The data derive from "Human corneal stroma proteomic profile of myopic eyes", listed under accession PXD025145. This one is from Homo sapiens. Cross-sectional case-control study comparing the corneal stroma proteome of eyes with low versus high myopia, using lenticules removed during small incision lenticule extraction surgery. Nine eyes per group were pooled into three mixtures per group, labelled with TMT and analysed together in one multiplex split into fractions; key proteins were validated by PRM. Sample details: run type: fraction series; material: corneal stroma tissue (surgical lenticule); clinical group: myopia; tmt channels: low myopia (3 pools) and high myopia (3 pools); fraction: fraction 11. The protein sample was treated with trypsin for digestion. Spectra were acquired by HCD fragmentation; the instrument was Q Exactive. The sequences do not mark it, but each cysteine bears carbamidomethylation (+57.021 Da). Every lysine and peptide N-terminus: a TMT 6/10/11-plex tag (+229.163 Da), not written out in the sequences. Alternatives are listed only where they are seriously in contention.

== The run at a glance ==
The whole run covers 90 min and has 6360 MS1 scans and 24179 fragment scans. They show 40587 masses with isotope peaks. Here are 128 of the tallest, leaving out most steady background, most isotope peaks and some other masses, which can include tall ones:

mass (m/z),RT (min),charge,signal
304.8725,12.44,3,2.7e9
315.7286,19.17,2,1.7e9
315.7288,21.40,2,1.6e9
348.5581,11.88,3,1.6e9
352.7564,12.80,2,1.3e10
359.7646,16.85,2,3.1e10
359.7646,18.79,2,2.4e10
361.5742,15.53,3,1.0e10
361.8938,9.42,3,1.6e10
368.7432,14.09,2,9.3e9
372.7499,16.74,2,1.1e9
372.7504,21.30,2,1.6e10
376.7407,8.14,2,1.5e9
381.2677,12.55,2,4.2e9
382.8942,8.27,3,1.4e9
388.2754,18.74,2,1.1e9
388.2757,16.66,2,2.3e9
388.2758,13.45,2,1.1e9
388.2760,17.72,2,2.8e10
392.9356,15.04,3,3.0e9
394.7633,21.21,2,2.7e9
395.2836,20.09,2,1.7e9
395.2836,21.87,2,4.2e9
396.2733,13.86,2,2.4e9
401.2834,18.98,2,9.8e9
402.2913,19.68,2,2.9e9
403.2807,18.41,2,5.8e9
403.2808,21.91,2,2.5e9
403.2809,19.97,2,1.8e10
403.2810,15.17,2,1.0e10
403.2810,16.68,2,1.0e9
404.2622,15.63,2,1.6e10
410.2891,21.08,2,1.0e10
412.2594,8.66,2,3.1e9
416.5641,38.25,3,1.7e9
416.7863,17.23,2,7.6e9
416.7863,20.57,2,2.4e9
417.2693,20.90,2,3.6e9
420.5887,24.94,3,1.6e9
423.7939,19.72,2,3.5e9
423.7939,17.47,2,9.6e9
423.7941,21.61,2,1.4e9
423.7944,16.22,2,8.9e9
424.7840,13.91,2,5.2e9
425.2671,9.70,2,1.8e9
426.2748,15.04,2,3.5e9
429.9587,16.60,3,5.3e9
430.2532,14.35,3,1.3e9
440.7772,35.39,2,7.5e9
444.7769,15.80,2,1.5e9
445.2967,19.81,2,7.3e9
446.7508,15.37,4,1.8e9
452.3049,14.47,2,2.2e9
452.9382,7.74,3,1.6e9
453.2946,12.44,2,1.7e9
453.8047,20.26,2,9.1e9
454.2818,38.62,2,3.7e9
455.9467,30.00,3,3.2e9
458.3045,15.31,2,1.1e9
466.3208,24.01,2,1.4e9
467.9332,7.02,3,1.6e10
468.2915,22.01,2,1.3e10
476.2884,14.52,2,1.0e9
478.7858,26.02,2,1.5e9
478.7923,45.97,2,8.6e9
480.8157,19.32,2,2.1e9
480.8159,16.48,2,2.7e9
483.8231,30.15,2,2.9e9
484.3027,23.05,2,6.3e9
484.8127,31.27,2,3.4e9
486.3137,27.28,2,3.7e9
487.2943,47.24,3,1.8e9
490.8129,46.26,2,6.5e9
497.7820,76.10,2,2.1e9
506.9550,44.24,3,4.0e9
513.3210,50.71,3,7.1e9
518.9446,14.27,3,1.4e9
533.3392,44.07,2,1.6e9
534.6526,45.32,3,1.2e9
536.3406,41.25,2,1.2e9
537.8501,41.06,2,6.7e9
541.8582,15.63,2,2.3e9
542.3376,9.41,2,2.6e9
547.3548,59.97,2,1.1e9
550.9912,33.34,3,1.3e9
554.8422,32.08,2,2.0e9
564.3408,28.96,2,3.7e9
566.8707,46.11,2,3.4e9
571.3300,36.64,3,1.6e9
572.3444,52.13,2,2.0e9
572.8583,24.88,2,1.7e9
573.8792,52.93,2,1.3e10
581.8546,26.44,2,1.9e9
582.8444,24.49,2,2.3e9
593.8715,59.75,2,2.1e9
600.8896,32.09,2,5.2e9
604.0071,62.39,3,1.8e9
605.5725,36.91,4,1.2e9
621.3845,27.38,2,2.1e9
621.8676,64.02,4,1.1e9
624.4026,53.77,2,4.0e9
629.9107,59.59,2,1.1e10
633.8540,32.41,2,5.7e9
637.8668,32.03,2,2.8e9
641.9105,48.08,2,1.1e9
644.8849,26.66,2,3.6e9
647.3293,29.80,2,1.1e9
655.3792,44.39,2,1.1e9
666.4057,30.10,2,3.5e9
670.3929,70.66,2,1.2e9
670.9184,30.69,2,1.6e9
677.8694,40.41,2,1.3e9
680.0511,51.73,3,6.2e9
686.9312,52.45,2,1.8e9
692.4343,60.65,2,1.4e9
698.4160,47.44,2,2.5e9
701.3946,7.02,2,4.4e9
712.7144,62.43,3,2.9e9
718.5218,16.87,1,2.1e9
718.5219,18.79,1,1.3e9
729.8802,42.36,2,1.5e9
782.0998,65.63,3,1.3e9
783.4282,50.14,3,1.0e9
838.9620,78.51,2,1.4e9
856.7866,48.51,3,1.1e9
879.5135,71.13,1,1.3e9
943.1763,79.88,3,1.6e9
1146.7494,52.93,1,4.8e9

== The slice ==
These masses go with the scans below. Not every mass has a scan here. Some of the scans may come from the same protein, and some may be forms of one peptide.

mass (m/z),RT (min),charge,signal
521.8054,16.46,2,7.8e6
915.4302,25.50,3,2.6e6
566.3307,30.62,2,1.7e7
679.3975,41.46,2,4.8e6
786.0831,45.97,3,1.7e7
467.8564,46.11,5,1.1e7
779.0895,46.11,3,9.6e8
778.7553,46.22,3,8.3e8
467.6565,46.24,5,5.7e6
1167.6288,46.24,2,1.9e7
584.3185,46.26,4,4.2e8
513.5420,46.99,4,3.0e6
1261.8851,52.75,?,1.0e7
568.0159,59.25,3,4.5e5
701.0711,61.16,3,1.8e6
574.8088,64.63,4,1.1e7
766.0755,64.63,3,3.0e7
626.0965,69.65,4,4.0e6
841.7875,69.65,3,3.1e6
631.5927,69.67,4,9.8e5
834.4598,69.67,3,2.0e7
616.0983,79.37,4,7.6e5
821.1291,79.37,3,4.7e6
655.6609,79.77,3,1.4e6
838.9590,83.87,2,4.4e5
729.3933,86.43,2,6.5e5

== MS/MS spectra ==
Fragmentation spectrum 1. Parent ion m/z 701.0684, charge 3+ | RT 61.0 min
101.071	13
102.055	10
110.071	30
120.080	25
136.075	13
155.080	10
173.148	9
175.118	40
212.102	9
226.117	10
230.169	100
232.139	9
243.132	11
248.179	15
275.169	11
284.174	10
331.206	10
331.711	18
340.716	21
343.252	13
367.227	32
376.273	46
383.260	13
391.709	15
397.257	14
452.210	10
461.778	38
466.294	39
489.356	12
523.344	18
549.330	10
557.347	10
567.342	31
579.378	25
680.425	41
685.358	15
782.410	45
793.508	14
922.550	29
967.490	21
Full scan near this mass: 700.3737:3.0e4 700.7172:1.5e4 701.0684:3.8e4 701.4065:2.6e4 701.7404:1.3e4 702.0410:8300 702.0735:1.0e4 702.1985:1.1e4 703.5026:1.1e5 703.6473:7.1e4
Suggested sequence: HVTIIELVGQPPQEVGR (very strong, 99%)
From: Sushi repeat-containing protein SRPX2 (SRPX2, O60687)
Peaks accounted for:
101.071	13	imm. Q
102.055	10	imm. E
110.071	30	imm. H
120.080	25	n/a
136.075	13	n/a
155.080	10	n/a
173.148	9	n/a
175.118	40	y1
212.102	9	n/a
226.117	10	internal QP
230.169	100	tag ion
232.139	9	y2
243.132	11	internal IE
248.179	15	n/a
275.169	11	b3-H2O 2+
284.174	10	b3 2+
331.206	10	y3
331.711	18	b4-H2O 2+
340.716	21	b4 2+
343.252	13	n/a
367.227	32	b1
376.273	46	n/a
383.260	13	n/a
391.709	15	y7 2+
397.257	14	b5 2+
452.210	10	internal PPQE
461.778	38	b6 2+
466.294	39	b2
489.356	12	n/a
523.344	18	n/a
549.330	10	b3-H2O
557.347	10	n/a
567.342	31	b3
579.378	25	n/a
680.425	41	b4
685.358	15	y6
782.410	45	y7
793.508	14	b5
922.550	29	b6
967.490	21	y9

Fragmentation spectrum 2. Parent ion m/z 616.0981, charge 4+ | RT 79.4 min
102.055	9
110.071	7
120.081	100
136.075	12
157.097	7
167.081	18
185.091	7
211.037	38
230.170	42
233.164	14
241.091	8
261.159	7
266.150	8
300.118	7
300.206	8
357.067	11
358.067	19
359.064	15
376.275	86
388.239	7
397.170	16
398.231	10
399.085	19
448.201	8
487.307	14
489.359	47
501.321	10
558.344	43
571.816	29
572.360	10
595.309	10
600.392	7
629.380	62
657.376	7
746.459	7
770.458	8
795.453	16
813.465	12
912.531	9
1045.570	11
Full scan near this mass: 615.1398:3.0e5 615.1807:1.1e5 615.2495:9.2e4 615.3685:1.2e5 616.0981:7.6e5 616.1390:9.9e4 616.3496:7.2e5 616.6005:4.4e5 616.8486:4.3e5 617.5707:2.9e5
Suggested sequence: GTVAAPSVFIFPPSDEQLK (very strong, 99%)
From: Immunoglobulin kappa light chain (P0DOX7)
Peaks accounted for:
102.055	9	imm. E
110.071	7	n/a
120.081	100	imm. F
136.075	12	n/a
157.097	7	internal PS-CO
167.081	18	internal PS-H2O
185.091	7	internal PS
211.037	38	n/a
230.170	42	tag ion
233.164	14	internal FI-CO
241.091	8	n/a
261.159	7	internal FI
266.150	8	n/a
300.118	7	internal PSD
300.206	8	n/a
357.067	11	n/a
358.067	19	n/a
359.064	15	n/a
376.275	86	y1
388.239	7	b2
397.170	16	internal PPSD
398.231	10	n/a
399.085	19	n/a
448.201	8	n/a
487.307	14	b3
489.359	47	y2
501.321	10	n/a
558.344	43	b4
571.816	29	y8 2+
572.360	10	n/a
595.309	10	n/a
600.392	7	y3-NH3
629.380	62	b5
657.376	7	n/a
746.459	7	y4
770.458	8	n/a
795.453	16	b7-H2O
813.465	12	b7
912.531	9	b8
1045.570	11	y7

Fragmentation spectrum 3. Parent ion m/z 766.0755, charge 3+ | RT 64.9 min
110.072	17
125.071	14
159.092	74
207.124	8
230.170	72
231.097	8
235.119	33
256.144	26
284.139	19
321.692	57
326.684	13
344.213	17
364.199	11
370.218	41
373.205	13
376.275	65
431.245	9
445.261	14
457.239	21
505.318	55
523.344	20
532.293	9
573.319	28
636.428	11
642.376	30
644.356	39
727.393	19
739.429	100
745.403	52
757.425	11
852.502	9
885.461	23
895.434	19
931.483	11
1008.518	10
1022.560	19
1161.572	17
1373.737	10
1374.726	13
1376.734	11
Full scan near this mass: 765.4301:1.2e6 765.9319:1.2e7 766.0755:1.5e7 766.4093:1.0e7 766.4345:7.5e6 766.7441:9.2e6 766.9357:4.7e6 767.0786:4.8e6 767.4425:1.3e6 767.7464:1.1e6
Suggested sequence: SGAQATWTELPWPHEK (very strong, 99%)
From: Hemopexin (HPX, P02790)
Peaks accounted for:
110.072	17	imm. H
125.071	14	n/a
159.092	74	imm. W
207.124	8	internal PH-CO
230.170	72	tag ion
231.097	8	internal TE
235.119	33	internal PH
256.144	26	internal PW-CO
284.139	19	internal PW
321.692	57	y3 2+
326.684	13	n/a
344.213	17	n/a
364.199	11	n/a
370.218	41	y4 2+
373.205	13	n/a
376.275	65	y1
431.245	9	n/a
445.261	14	b3
457.239	21	n/a
505.318	55	y2
523.344	20	n/a
532.293	9	n/a
573.319	28	b4
636.428	11	n/a
642.376	30	y3
644.356	39	b5
727.393	19	b6-H2O
739.429	100	y4
745.403	52	b6
757.425	11	n/a
852.502	9	n/a
885.461	23	n/a
895.434	19	n/a
931.483	11	b7
1008.518	10	n/a
1022.560	19	y6
1161.572	17	b9
1373.737	10	n/a
1374.726	13	n/a
1376.734	11	n/a

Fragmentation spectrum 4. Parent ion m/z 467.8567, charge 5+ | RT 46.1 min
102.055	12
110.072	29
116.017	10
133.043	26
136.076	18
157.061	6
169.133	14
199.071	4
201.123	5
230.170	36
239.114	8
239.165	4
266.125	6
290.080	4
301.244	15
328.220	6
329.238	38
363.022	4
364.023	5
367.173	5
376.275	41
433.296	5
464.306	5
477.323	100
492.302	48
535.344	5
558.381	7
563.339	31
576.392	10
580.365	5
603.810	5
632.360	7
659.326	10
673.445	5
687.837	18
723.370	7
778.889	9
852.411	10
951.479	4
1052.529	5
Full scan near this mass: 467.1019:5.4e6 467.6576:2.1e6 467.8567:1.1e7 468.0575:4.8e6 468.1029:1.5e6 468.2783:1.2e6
Suggested sequence: VYACEVTHQGLSSPVTK isolated at M+1 (very strong, 99%)
From: Immunoglobulin kappa light chain (P0DOX7) (or a close relative)
Peaks accounted for:
102.055	12	imm. E
110.072	29	imm. H
116.017	10	n/a
133.043	26	imm. C(cam)
136.076	18	imm. Y
157.061	6	n/a
169.133	14	n/a
199.071	4	n/a
201.123	5	internal VT
230.170	36	tag ion
239.114	8	internal TH
239.165	4	y2 2+
266.125	6	internal HQ
290.080	4	internal CE
301.244	15	a1
328.220	6	y4-H2O 2+
329.238	38	b1
363.022	4	n/a
364.023	5	n/a
367.173	5	internal THQ
376.275	41	y1
433.296	5	n/a
464.306	5	a2
477.323	100	y2
492.302	48	b2
535.344	5	a3
558.381	7	y3-H2O
563.339	31	b3
576.392	10	y3
580.365	5	n/a
603.810	5	n/a
632.360	7	n/a
659.326	10	b9 2+
673.445	5	y4
687.837	18	b10 2+
723.370	7	b4
778.889	9	b12-H2O 2+
852.411	10	b5
951.479	4	b6
1052.529	5	b7

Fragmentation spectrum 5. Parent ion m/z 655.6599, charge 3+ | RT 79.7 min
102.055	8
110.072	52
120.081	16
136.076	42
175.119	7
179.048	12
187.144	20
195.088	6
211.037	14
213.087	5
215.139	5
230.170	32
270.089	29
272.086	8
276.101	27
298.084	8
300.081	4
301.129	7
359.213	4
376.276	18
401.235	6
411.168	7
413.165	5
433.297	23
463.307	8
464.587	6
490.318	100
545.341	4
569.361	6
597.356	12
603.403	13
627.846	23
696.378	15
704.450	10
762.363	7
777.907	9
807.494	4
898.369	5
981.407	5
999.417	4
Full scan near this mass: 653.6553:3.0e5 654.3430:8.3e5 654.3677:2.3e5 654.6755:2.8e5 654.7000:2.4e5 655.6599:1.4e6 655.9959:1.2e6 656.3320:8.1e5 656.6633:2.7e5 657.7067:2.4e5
Suggested sequence: EACTAYVDFMISVAR isolated at M+3 (very weak, 30%)
From: Neprilysin (MME, P08473), if the peptide is right
Peaks accounted for:
102.055	8	imm. E
110.072	52	n/a
120.081	16	imm. F
136.076	42	imm. Y
175.119	7	y1
179.048	12	n/a
187.144	20	n/a
195.088	6	n/a
211.037	14	n/a
213.087	5	n/a
215.139	5	n/a
230.170	32	tag ion
270.089	29	n/a
272.086	8	n/a
276.101	27	n/a
298.084	8	n/a
300.081	4	n/a
301.129	7	n/a
359.213	4	b1
376.276	18	n/a
401.235	6	n/a
411.168	7	n/a
413.165	5	n/a
433.297	23	n/a
463.307	8	n/a
464.587	6	n/a
490.318	100	n/a
545.341	4	y5
569.361	6	n/a
597.356	12	n/a
603.403	13	n/a
627.846	23	n/a
696.378	15	n/a
704.450	10	n/a
762.363	7	b5
777.907	9	n/a
807.494	4	n/a
898.369	5	n/a
981.407	5	n/a
999.417	4	n/a

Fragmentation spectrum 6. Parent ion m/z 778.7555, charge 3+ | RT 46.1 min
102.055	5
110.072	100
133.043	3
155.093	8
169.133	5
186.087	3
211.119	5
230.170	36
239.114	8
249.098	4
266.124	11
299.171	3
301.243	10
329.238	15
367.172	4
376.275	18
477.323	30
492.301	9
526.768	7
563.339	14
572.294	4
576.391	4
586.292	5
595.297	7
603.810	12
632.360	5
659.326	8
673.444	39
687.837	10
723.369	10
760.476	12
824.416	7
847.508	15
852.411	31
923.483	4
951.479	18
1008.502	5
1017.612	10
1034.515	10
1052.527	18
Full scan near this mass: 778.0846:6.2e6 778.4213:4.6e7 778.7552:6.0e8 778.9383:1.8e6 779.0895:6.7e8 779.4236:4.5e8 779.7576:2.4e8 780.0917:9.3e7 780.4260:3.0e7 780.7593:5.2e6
Suggested sequence: VYACEVTHQGLSSPVTK (very strong, 99%)
From: Immunoglobulin kappa light chain (P0DOX7) (or a close relative)
Peaks accounted for:
102.055	5	imm. E
110.072	100	imm. H
133.043	3	imm. C(cam)
155.093	8	n/a
169.133	5	n/a
186.087	3	internal QG
211.119	5	internal TH-CO
230.170	36	tag ion
239.114	8	internal TH
249.098	4	n/a
266.124	11	internal HQ
299.171	3	internal QGL
301.243	10	a1
329.238	15	b1
367.172	4	internal THQ
376.275	18	y1
477.323	30	y2
492.301	9	b2
526.768	7	n/a
563.339	14	b3
572.294	4	n/a
576.391	4	y3
586.292	5	b8-H2O 2+
595.297	7	b8 2+
603.810	12	n/a
632.360	5	n/a
659.326	8	b9 2+
673.444	39	y4
687.837	10	b10 2+
723.369	10	b4
760.476	12	y5
824.416	7	a5
847.508	15	y6
852.411	31	b5
923.483	4	a6
951.479	18	b6
1008.502	5	n/a
1017.612	10	y8
1034.515	10	b7-H2O
1052.527	18	b7

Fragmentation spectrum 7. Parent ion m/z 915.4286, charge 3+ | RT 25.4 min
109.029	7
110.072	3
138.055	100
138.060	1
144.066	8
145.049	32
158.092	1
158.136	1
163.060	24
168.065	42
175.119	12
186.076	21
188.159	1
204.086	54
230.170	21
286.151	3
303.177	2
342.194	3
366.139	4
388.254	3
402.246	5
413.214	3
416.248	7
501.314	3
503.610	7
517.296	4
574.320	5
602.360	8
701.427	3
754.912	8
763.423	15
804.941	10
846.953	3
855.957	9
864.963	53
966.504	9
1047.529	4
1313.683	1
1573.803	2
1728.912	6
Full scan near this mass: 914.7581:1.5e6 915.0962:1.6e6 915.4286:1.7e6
Suggested sequence: WTGHN[Glycan:HexNAc2Hex5]VTVVQR isolated at M+2 (strong, 90%)
From: Prolow-density lipoprotein receptor-related protein 1 (LRP1, Q07954)
Peaks accounted for:
109.029	7	n/a
110.072	3	imm. H
138.055	100	HexNAc fragment
138.060	1	n/a
144.066	8	HexNAc fragment
145.049	32	n/a
158.092	1	y1-NH3
158.136	1	n/a
163.060	24	n/a
168.065	42	HexNAc-2H2O
175.119	12	y1
186.076	21	HexNAc-H2O
188.159	1	n/a
204.086	54	HexNAc
230.170	21	tag ion
286.151	3	y2-NH3
303.177	2	y2
342.194	3	n/a
366.139	4	HexHexNAc
388.254	3	a1
402.246	5	y3
413.214	3	b5 2+
416.248	7	b1
501.314	3	y4
503.610	7	n/a
517.296	4	b2
574.320	5	b3
602.360	8	y5
701.427	3	y6
754.912	8	n/a
763.423	15	Y0 2+
804.941	10	n/a
846.953	3	n/a
855.957	9	n/a
864.963	53	Y1 2+
966.504	9	Y2 2+
1047.529	4	Y3 2+
1313.683	1	n/a
1573.803	2	n/a
1728.912	6	Y1

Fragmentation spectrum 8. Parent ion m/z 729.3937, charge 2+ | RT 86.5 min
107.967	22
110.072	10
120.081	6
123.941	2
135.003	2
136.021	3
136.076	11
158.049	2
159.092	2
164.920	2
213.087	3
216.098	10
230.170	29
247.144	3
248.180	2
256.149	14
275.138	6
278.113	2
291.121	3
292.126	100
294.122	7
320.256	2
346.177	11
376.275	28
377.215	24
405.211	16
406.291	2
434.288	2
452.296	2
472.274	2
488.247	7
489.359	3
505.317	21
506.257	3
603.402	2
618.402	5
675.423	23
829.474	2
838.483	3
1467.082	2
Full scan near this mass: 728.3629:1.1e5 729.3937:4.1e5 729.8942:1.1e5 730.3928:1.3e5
Suggested sequence: no peptide assigned

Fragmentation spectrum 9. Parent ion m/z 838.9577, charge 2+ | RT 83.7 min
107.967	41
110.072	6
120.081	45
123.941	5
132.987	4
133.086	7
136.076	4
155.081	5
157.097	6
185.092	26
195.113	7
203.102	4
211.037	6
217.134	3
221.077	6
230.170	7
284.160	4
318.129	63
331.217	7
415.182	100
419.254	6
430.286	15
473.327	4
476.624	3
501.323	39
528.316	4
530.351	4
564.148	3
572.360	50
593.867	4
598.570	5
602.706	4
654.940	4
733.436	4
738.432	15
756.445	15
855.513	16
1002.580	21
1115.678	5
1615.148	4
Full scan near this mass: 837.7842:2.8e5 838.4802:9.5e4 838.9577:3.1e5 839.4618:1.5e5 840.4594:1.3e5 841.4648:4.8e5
Suggested sequence: TVAAPSVFIFPPSD (very strong, 99%)
From: Immunoglobulin kappa light chain (P0DOX7) (or a close relative)
Peaks accounted for:
107.967	41	n/a
110.072	6	n/a
120.081	45	imm. F
123.941	5	n/a
132.987	4	n/a
133.086	7	n/a
136.076	4	n/a
155.081	5	n/a
157.097	6	internal PS-CO
185.092	26	internal PS
195.113	7	internal PP
203.102	4	n/a
211.037	6	n/a
217.134	3	n/a
221.077	6	y2
230.170	7	tag ion
284.160	4	internal PSV
318.129	63	y3
331.217	7	b1
415.182	100	y4
419.254	6	n/a
430.286	15	b2
473.327	4	a3
476.624	3	n/a
501.323	39	b3
528.316	4	n/a
530.351	4	n/a
564.148	3	n/a
572.360	50	b4
593.867	4	n/a
598.570	5	n/a
602.706	4	n/a
654.940	4	n/a
733.436	4	n/a
738.432	15	b6-H2O
756.445	15	b6
855.513	16	b7
1002.580	21	b8
1115.678	5	n/a
1615.148	4	n/a

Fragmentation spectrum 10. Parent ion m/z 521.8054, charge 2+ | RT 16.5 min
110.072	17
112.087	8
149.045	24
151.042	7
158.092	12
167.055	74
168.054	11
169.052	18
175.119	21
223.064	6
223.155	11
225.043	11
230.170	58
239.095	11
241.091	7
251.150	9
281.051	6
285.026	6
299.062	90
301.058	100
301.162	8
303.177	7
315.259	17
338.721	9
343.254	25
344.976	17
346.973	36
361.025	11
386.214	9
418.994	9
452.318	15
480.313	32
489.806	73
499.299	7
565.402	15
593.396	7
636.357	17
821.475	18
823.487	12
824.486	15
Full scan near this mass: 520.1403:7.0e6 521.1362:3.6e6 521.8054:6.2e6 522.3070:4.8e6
Suggested sequence: LHIM[Oxidation]AGR (strong, 95%)
From: Hemopexin (HPX, P02790) (or a close relative)
Peaks accounted for:
110.072	17	imm. H
112.087	8	imm. R-NH3
149.045	24	n/a
151.042	7	n/a
158.092	12	y1-NH3
167.055	74	n/a
168.054	11	n/a
169.052	18	n/a
175.119	21	y1
223.064	6	n/a
223.155	11	n/a
225.043	11	n/a
230.170	58	tag ion
239.095	11	n/a
241.091	7	n/a
251.150	9	n/a
281.051	6	n/a
285.026	6	n/a
299.062	90	n/a
301.058	100	n/a
301.162	8	n/a
303.177	7	y3
315.259	17	a1
338.721	9	n/a
343.254	25	b1
344.976	17	n/a
346.973	36	n/a
361.025	11	n/a
386.214	9	y4-CH4SO
418.994	9	n/a
452.318	15	a2
480.313	32	b2
489.806	73	p-CH4SO 2+
499.299	7	y5-CH4SO
565.402	15	a3
593.396	7	b3
636.357	17	y6-CH4SO
821.475	18	n/a
823.487	12	n/a
824.486	15	n/a

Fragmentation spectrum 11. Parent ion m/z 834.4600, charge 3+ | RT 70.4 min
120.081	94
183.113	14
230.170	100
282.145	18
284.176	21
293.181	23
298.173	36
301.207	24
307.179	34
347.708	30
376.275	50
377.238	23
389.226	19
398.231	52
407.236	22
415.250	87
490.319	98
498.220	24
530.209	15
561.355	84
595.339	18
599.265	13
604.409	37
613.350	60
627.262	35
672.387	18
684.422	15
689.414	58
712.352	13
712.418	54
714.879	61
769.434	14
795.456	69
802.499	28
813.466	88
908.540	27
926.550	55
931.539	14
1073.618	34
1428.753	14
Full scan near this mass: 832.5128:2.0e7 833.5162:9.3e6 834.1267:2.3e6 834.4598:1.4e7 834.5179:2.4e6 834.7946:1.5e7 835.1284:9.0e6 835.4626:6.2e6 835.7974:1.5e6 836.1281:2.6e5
Suggested sequence: ANPTVTLFPPSSEELQANK (very strong, 99%)
From: Immunoglobulin lambda-1 light chain (P0DOX8) (or a close relative)
Peaks accounted for:
120.081	94	imm. F
183.113	14	n/a
230.170	100	tag ion
282.145	18	internal PPS
284.176	21	n/a
293.181	23	n/a
298.173	36	internal PTV
301.207	24	b1
307.179	34	n/a
347.708	30	n/a
376.275	50	y1
377.238	23	n/a
389.226	19	n/a
398.231	52	n/a
407.236	22	n/a
415.250	87	b2
490.319	98	y2
498.220	24	internal PPSSE
530.209	15	internal PSSEE
561.355	84	y3
595.339	18	b4-H2O
599.265	13	n/a
604.409	37	n/a
613.350	60	b4
627.262	35	internal PPSSEE
672.387	18	y4-NH3
684.422	15	a5
689.414	58	y4
712.352	13	n/a
712.418	54	b5
714.879	61	y11 2+
769.434	14	n/a
795.456	69	b6-H2O
802.499	28	y5
813.466	88	b6
908.540	27	b7-H2O
926.550	55	b7
931.539	14	y6
1073.618	34	b8
1428.753	14	y11

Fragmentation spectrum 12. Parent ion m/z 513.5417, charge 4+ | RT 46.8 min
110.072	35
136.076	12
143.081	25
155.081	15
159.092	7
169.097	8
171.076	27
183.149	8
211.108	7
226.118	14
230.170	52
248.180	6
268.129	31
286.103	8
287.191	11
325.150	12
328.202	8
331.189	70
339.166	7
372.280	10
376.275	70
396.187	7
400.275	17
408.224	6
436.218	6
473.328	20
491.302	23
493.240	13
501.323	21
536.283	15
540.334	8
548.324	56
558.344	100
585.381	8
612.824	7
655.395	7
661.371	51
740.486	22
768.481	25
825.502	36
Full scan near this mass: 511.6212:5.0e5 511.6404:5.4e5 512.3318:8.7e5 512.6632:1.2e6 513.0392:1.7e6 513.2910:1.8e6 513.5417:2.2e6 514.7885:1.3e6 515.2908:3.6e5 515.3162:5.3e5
Suggested sequence: GLTGPIGPPGPAGAN[Deamidated]GEK isolated at M+2 (strong, 90%)
From: Collagen alpha-1(II) chain (COL2A1, P02458)
Peaks accounted for:
110.072	35	n/a
136.076	12	n/a
143.081	25	n/a
155.081	15	n/a
159.092	7	n/a
169.097	8	n/a
171.076	27	n/a
183.149	8	n/a
211.108	7	n/a
226.118	14	internal GPA
230.170	52	tag ion
248.180	6	n/a
268.129	31	n/a
286.103	8	n/a
287.191	11	b1
325.150	12	n/a
328.202	8	n/a
331.189	70	n/a
339.166	7	n/a
372.280	10	a2
376.275	70	y1
396.187	7	n/a
400.275	17	b2
408.224	6	n/a
436.218	6	n/a
473.328	20	a3
491.302	23	n/a
493.240	13	n/a
501.323	21	b3
536.283	15	n/a
540.334	8	b4-H2O
548.324	56	n/a
558.344	100	b4
585.381	8	n/a
612.824	7	y11 2+
655.395	7	b5
661.371	51	n/a
740.486	22	a6
768.481	25	b6
825.502	36	b7

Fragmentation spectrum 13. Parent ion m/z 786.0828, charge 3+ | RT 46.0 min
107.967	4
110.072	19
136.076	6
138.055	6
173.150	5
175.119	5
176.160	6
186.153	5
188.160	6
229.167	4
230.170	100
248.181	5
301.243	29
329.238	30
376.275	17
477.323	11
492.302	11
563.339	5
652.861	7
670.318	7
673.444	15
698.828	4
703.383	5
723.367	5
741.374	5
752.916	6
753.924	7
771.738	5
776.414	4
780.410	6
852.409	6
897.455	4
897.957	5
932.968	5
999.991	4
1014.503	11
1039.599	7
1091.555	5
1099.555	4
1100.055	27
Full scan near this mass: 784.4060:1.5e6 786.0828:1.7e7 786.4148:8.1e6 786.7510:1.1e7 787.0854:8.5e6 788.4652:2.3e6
Suggested sequence: no peptide assigned

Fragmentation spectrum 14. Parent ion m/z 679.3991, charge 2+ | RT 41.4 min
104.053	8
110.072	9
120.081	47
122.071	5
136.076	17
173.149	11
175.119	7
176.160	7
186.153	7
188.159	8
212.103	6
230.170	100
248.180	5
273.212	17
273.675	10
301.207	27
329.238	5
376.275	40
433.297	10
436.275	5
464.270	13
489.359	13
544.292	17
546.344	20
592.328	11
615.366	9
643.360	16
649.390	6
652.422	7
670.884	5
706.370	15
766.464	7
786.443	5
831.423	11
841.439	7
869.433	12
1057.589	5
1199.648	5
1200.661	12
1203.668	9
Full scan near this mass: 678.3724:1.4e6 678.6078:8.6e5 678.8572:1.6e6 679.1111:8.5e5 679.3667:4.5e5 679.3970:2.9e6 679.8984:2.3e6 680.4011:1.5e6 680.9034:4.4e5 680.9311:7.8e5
Suggested sequence: AYQNYIK (very strong, 99%)
From: Neprilysin (MME, P08473)
Peaks accounted for:
104.053	8	n/a
110.072	9	n/a
120.081	47	n/a
122.071	5	n/a
136.076	17	imm. Y
173.149	11	n/a
175.119	7	n/a
176.160	7	n/a
186.153	7	n/a
188.159	8	n/a
212.103	6	n/a
230.170	100	tag ion
248.180	5	n/a
273.212	17	a1
273.675	10	n/a
301.207	27	b1
329.238	5	n/a
376.275	40	y1
433.297	10	n/a
436.275	5	a2
464.270	13	b2
489.359	13	y2
544.292	17	n/a
546.344	20	n/a
592.328	11	b3
615.366	9	n/a
643.360	16	n/a
649.390	6	n/a
652.422	7	y3
670.884	5	p-NH3 2+
706.370	15	b4
766.464	7	y4
786.443	5	n/a
831.423	11	n/a
841.439	7	a5
869.433	12	b5
1057.589	5	y6
1199.648	5	n/a
1200.661	12	n/a
1203.668	9	n/a

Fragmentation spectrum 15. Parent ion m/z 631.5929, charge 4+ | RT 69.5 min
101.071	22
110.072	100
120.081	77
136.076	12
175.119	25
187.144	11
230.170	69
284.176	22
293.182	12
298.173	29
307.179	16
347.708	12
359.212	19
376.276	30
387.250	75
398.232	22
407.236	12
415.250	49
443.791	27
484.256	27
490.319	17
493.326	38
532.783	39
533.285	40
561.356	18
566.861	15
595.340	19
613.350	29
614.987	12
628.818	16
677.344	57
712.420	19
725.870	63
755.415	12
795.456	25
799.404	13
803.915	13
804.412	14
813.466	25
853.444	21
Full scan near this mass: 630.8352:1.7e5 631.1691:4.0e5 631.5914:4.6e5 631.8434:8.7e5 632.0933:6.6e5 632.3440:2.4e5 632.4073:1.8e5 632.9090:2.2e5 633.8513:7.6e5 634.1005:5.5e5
Compared with scan 11, this peptide measures about 21.98 Da heavier. Shared peaks include scan 11's b2, b4, b5, b6, y1, y2 and y3. Shifted by that mass, divided by the ion's charge: that scan's y11 2+ to 725.87.
Suggested sequence: ANPTVTLFPPSSEELQANK with a sodium ion in place of a proton (+21.982 Da) (unlocalised) (strong, 90%)
From: Immunoglobulin lambda-1 light chain (P0DOX8) (or a close relative)
Peaks accounted for:
101.071	22	imm. Q
110.072	100	n/a
120.081	77	imm. F
136.076	12	n/a
175.119	25	n/a
187.144	11	n/a
230.170	69	tag ion
284.176	22	n/a
293.182	12	n/a
298.173	29	internal PTV
307.179	16	n/a
347.708	12	n/a
359.212	19	n/a
376.276	30	y1
387.250	75	n/a
398.232	22	n/a
407.236	12	n/a
415.250	49	b2
443.791	27	n/a
484.256	27	n/a
490.319	17	y2
493.326	38	n/a
532.783	39	y7-H2O 2+
533.285	40	y7-H2O 2+ 13C
561.356	18	y3
566.861	15	n/a
595.340	19	b4-H2O
613.350	29	b4
614.987	12	n/a
628.818	16	y9 2+
677.344	57	y10 2+
712.420	19	b5
725.870	63	y11 2+
755.415	12	n/a
795.456	25	b6-H2O
799.404	13	y12 2+
803.915	13	n/a
804.412	14	n/a
813.466	25	b6
853.444	21	n/a

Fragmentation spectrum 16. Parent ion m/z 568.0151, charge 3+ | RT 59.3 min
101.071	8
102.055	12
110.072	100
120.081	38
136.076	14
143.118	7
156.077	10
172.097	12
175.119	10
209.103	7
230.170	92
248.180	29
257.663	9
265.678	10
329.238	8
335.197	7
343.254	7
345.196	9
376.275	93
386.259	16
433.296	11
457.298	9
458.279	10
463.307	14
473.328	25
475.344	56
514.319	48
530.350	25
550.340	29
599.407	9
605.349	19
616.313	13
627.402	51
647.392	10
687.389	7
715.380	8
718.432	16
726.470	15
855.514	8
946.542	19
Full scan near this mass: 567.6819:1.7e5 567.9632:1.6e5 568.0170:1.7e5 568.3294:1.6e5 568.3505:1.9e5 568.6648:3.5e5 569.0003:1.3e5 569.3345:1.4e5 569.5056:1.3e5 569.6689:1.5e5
Suggested sequence: GLNIFAVEVGPK (strong, 90%)
From: EF-hand calcium-binding domain-containing protein 7 (EFCAB7, A8K855)
Peaks accounted for:
101.071	8	n/a
102.055	12	imm. E
110.072	100	n/a
120.081	38	imm. F
136.076	14	n/a
143.118	7	n/a
156.077	10	n/a
172.097	12	n/a
175.119	10	n/a
209.103	7	n/a
230.170	92	tag ion
248.180	29	n/a
257.663	9	n/a
265.678	10	y3 2+
329.238	8	n/a
335.197	7	n/a
343.254	7	n/a
345.196	9	n/a
376.275	93	y1
386.259	16	n/a
433.296	11	n/a
457.298	9	n/a
458.279	10	n/a
463.307	14	n/a
473.328	25	y2
475.344	56	n/a
514.319	48	b3
530.350	25	y3
550.340	29	n/a
599.407	9	a4
605.349	19	n/a
616.313	13	n/a
627.402	51	b4
647.392	10	n/a
687.389	7	n/a
715.380	8	n/a
718.432	16	n/a
726.470	15	n/a
855.514	8	n/a
946.542	19	n/a

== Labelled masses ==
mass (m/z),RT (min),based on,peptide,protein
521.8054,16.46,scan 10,LHIM[Oxidation]AGR,HPX (or a close relative)
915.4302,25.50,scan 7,WTGHN[Glycan:HexNAc2Hex5]VTVVQR isolated at M+2,LRP1
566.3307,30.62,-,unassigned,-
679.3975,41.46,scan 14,AYQNYIK,MME
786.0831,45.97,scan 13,unassigned,-
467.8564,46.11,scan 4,VYACEVTHQGLSSPVTK isolated at M+1,Immunoglobulin kappa light chain (P0DOX7) (or a close relative)
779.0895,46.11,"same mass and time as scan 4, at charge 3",VYACEVTHQGLSSPVTK isolated at M+1,Immunoglobulin kappa light chain (P0DOX7) (or a close relative)
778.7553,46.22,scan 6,VYACEVTHQGLSSPVTK,Immunoglobulin kappa light chain (P0DOX7) (or a close relative)
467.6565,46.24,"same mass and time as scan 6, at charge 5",VYACEVTHQGLSSPVTK,Immunoglobulin kappa light chain (P0DOX7) (or a close relative)
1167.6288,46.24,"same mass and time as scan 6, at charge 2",VYACEVTHQGLSSPVTK,Immunoglobulin kappa light chain (P0DOX7) (or a close relative)
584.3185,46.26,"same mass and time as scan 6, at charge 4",VYACEVTHQGLSSPVTK,Immunoglobulin kappa light chain (P0DOX7) (or a close relative)
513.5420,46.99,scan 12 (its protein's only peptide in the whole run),GLTGPIGPPGPAGAN[Deamidated]GEK isolated at M+2,COL2A1 (rests on one peptide)
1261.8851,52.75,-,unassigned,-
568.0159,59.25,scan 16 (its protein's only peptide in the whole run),GLNIFAVEVGPK,EFCAB7 (rests on one peptide)
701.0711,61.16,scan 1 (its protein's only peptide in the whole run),HVTIIELVGQPPQEVGR,SRPX2 (rests on one peptide)
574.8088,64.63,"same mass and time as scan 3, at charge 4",SGAQATWTELPWPHEK,HPX
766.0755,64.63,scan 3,SGAQATWTELPWPHEK,HPX
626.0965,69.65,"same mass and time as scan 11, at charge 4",ANPTVTLFPPSSEELQANK,Immunoglobulin lambda-1 light chain (P0DOX8) (or a close relative)
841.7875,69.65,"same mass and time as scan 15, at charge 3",ANPTVTLFPPSSEELQANK + a sodium ion in place of a proton (+21.982 Da) (site open),Immunoglobulin lambda-1 light chain (P0DOX8) (or a close relative)
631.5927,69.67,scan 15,"ANPTVTLFPPSSEELQANK, carrying a sodium ion in place of a proton (+21.982 Da) at an undetermined site",Immunoglobulin lambda-1 light chain (P0DOX8) (or a close relative)
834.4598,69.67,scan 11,ANPTVTLFPPSSEELQANK,Immunoglobulin lambda-1 light chain (P0DOX8) (or a close relative)
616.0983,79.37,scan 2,GTVAAPSVFIFPPSDEQLK,Immunoglobulin kappa light chain (P0DOX7)
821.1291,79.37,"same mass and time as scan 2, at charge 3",GTVAAPSVFIFPPSDEQLK,Immunoglobulin kappa light chain (P0DOX7)
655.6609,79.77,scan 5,EACTAYVDFMISVAR isolated at M+3 (only a guess),"MME, if the peptide is right"
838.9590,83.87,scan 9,TVAAPSVFIFPPSD,Immunoglobulin kappa light chain (P0DOX7) (or a close relative)
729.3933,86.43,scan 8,unassigned,-

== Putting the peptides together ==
- Scans 2, 4, 6 and 9: 3 peptides of Immunoglobulin kappa light chain (P0DOX7). These scans cover residues 108-126 and 191-207 of its 214 residues. 2 of the peptides could also come from a close relative.
- Scans 3 and 10: 2 peptides of Hemopexin (HPX, P02790). These scans cover residues 372-378 and 387-402 of its 462 residues. 1 of the peptides could also come from a close relative.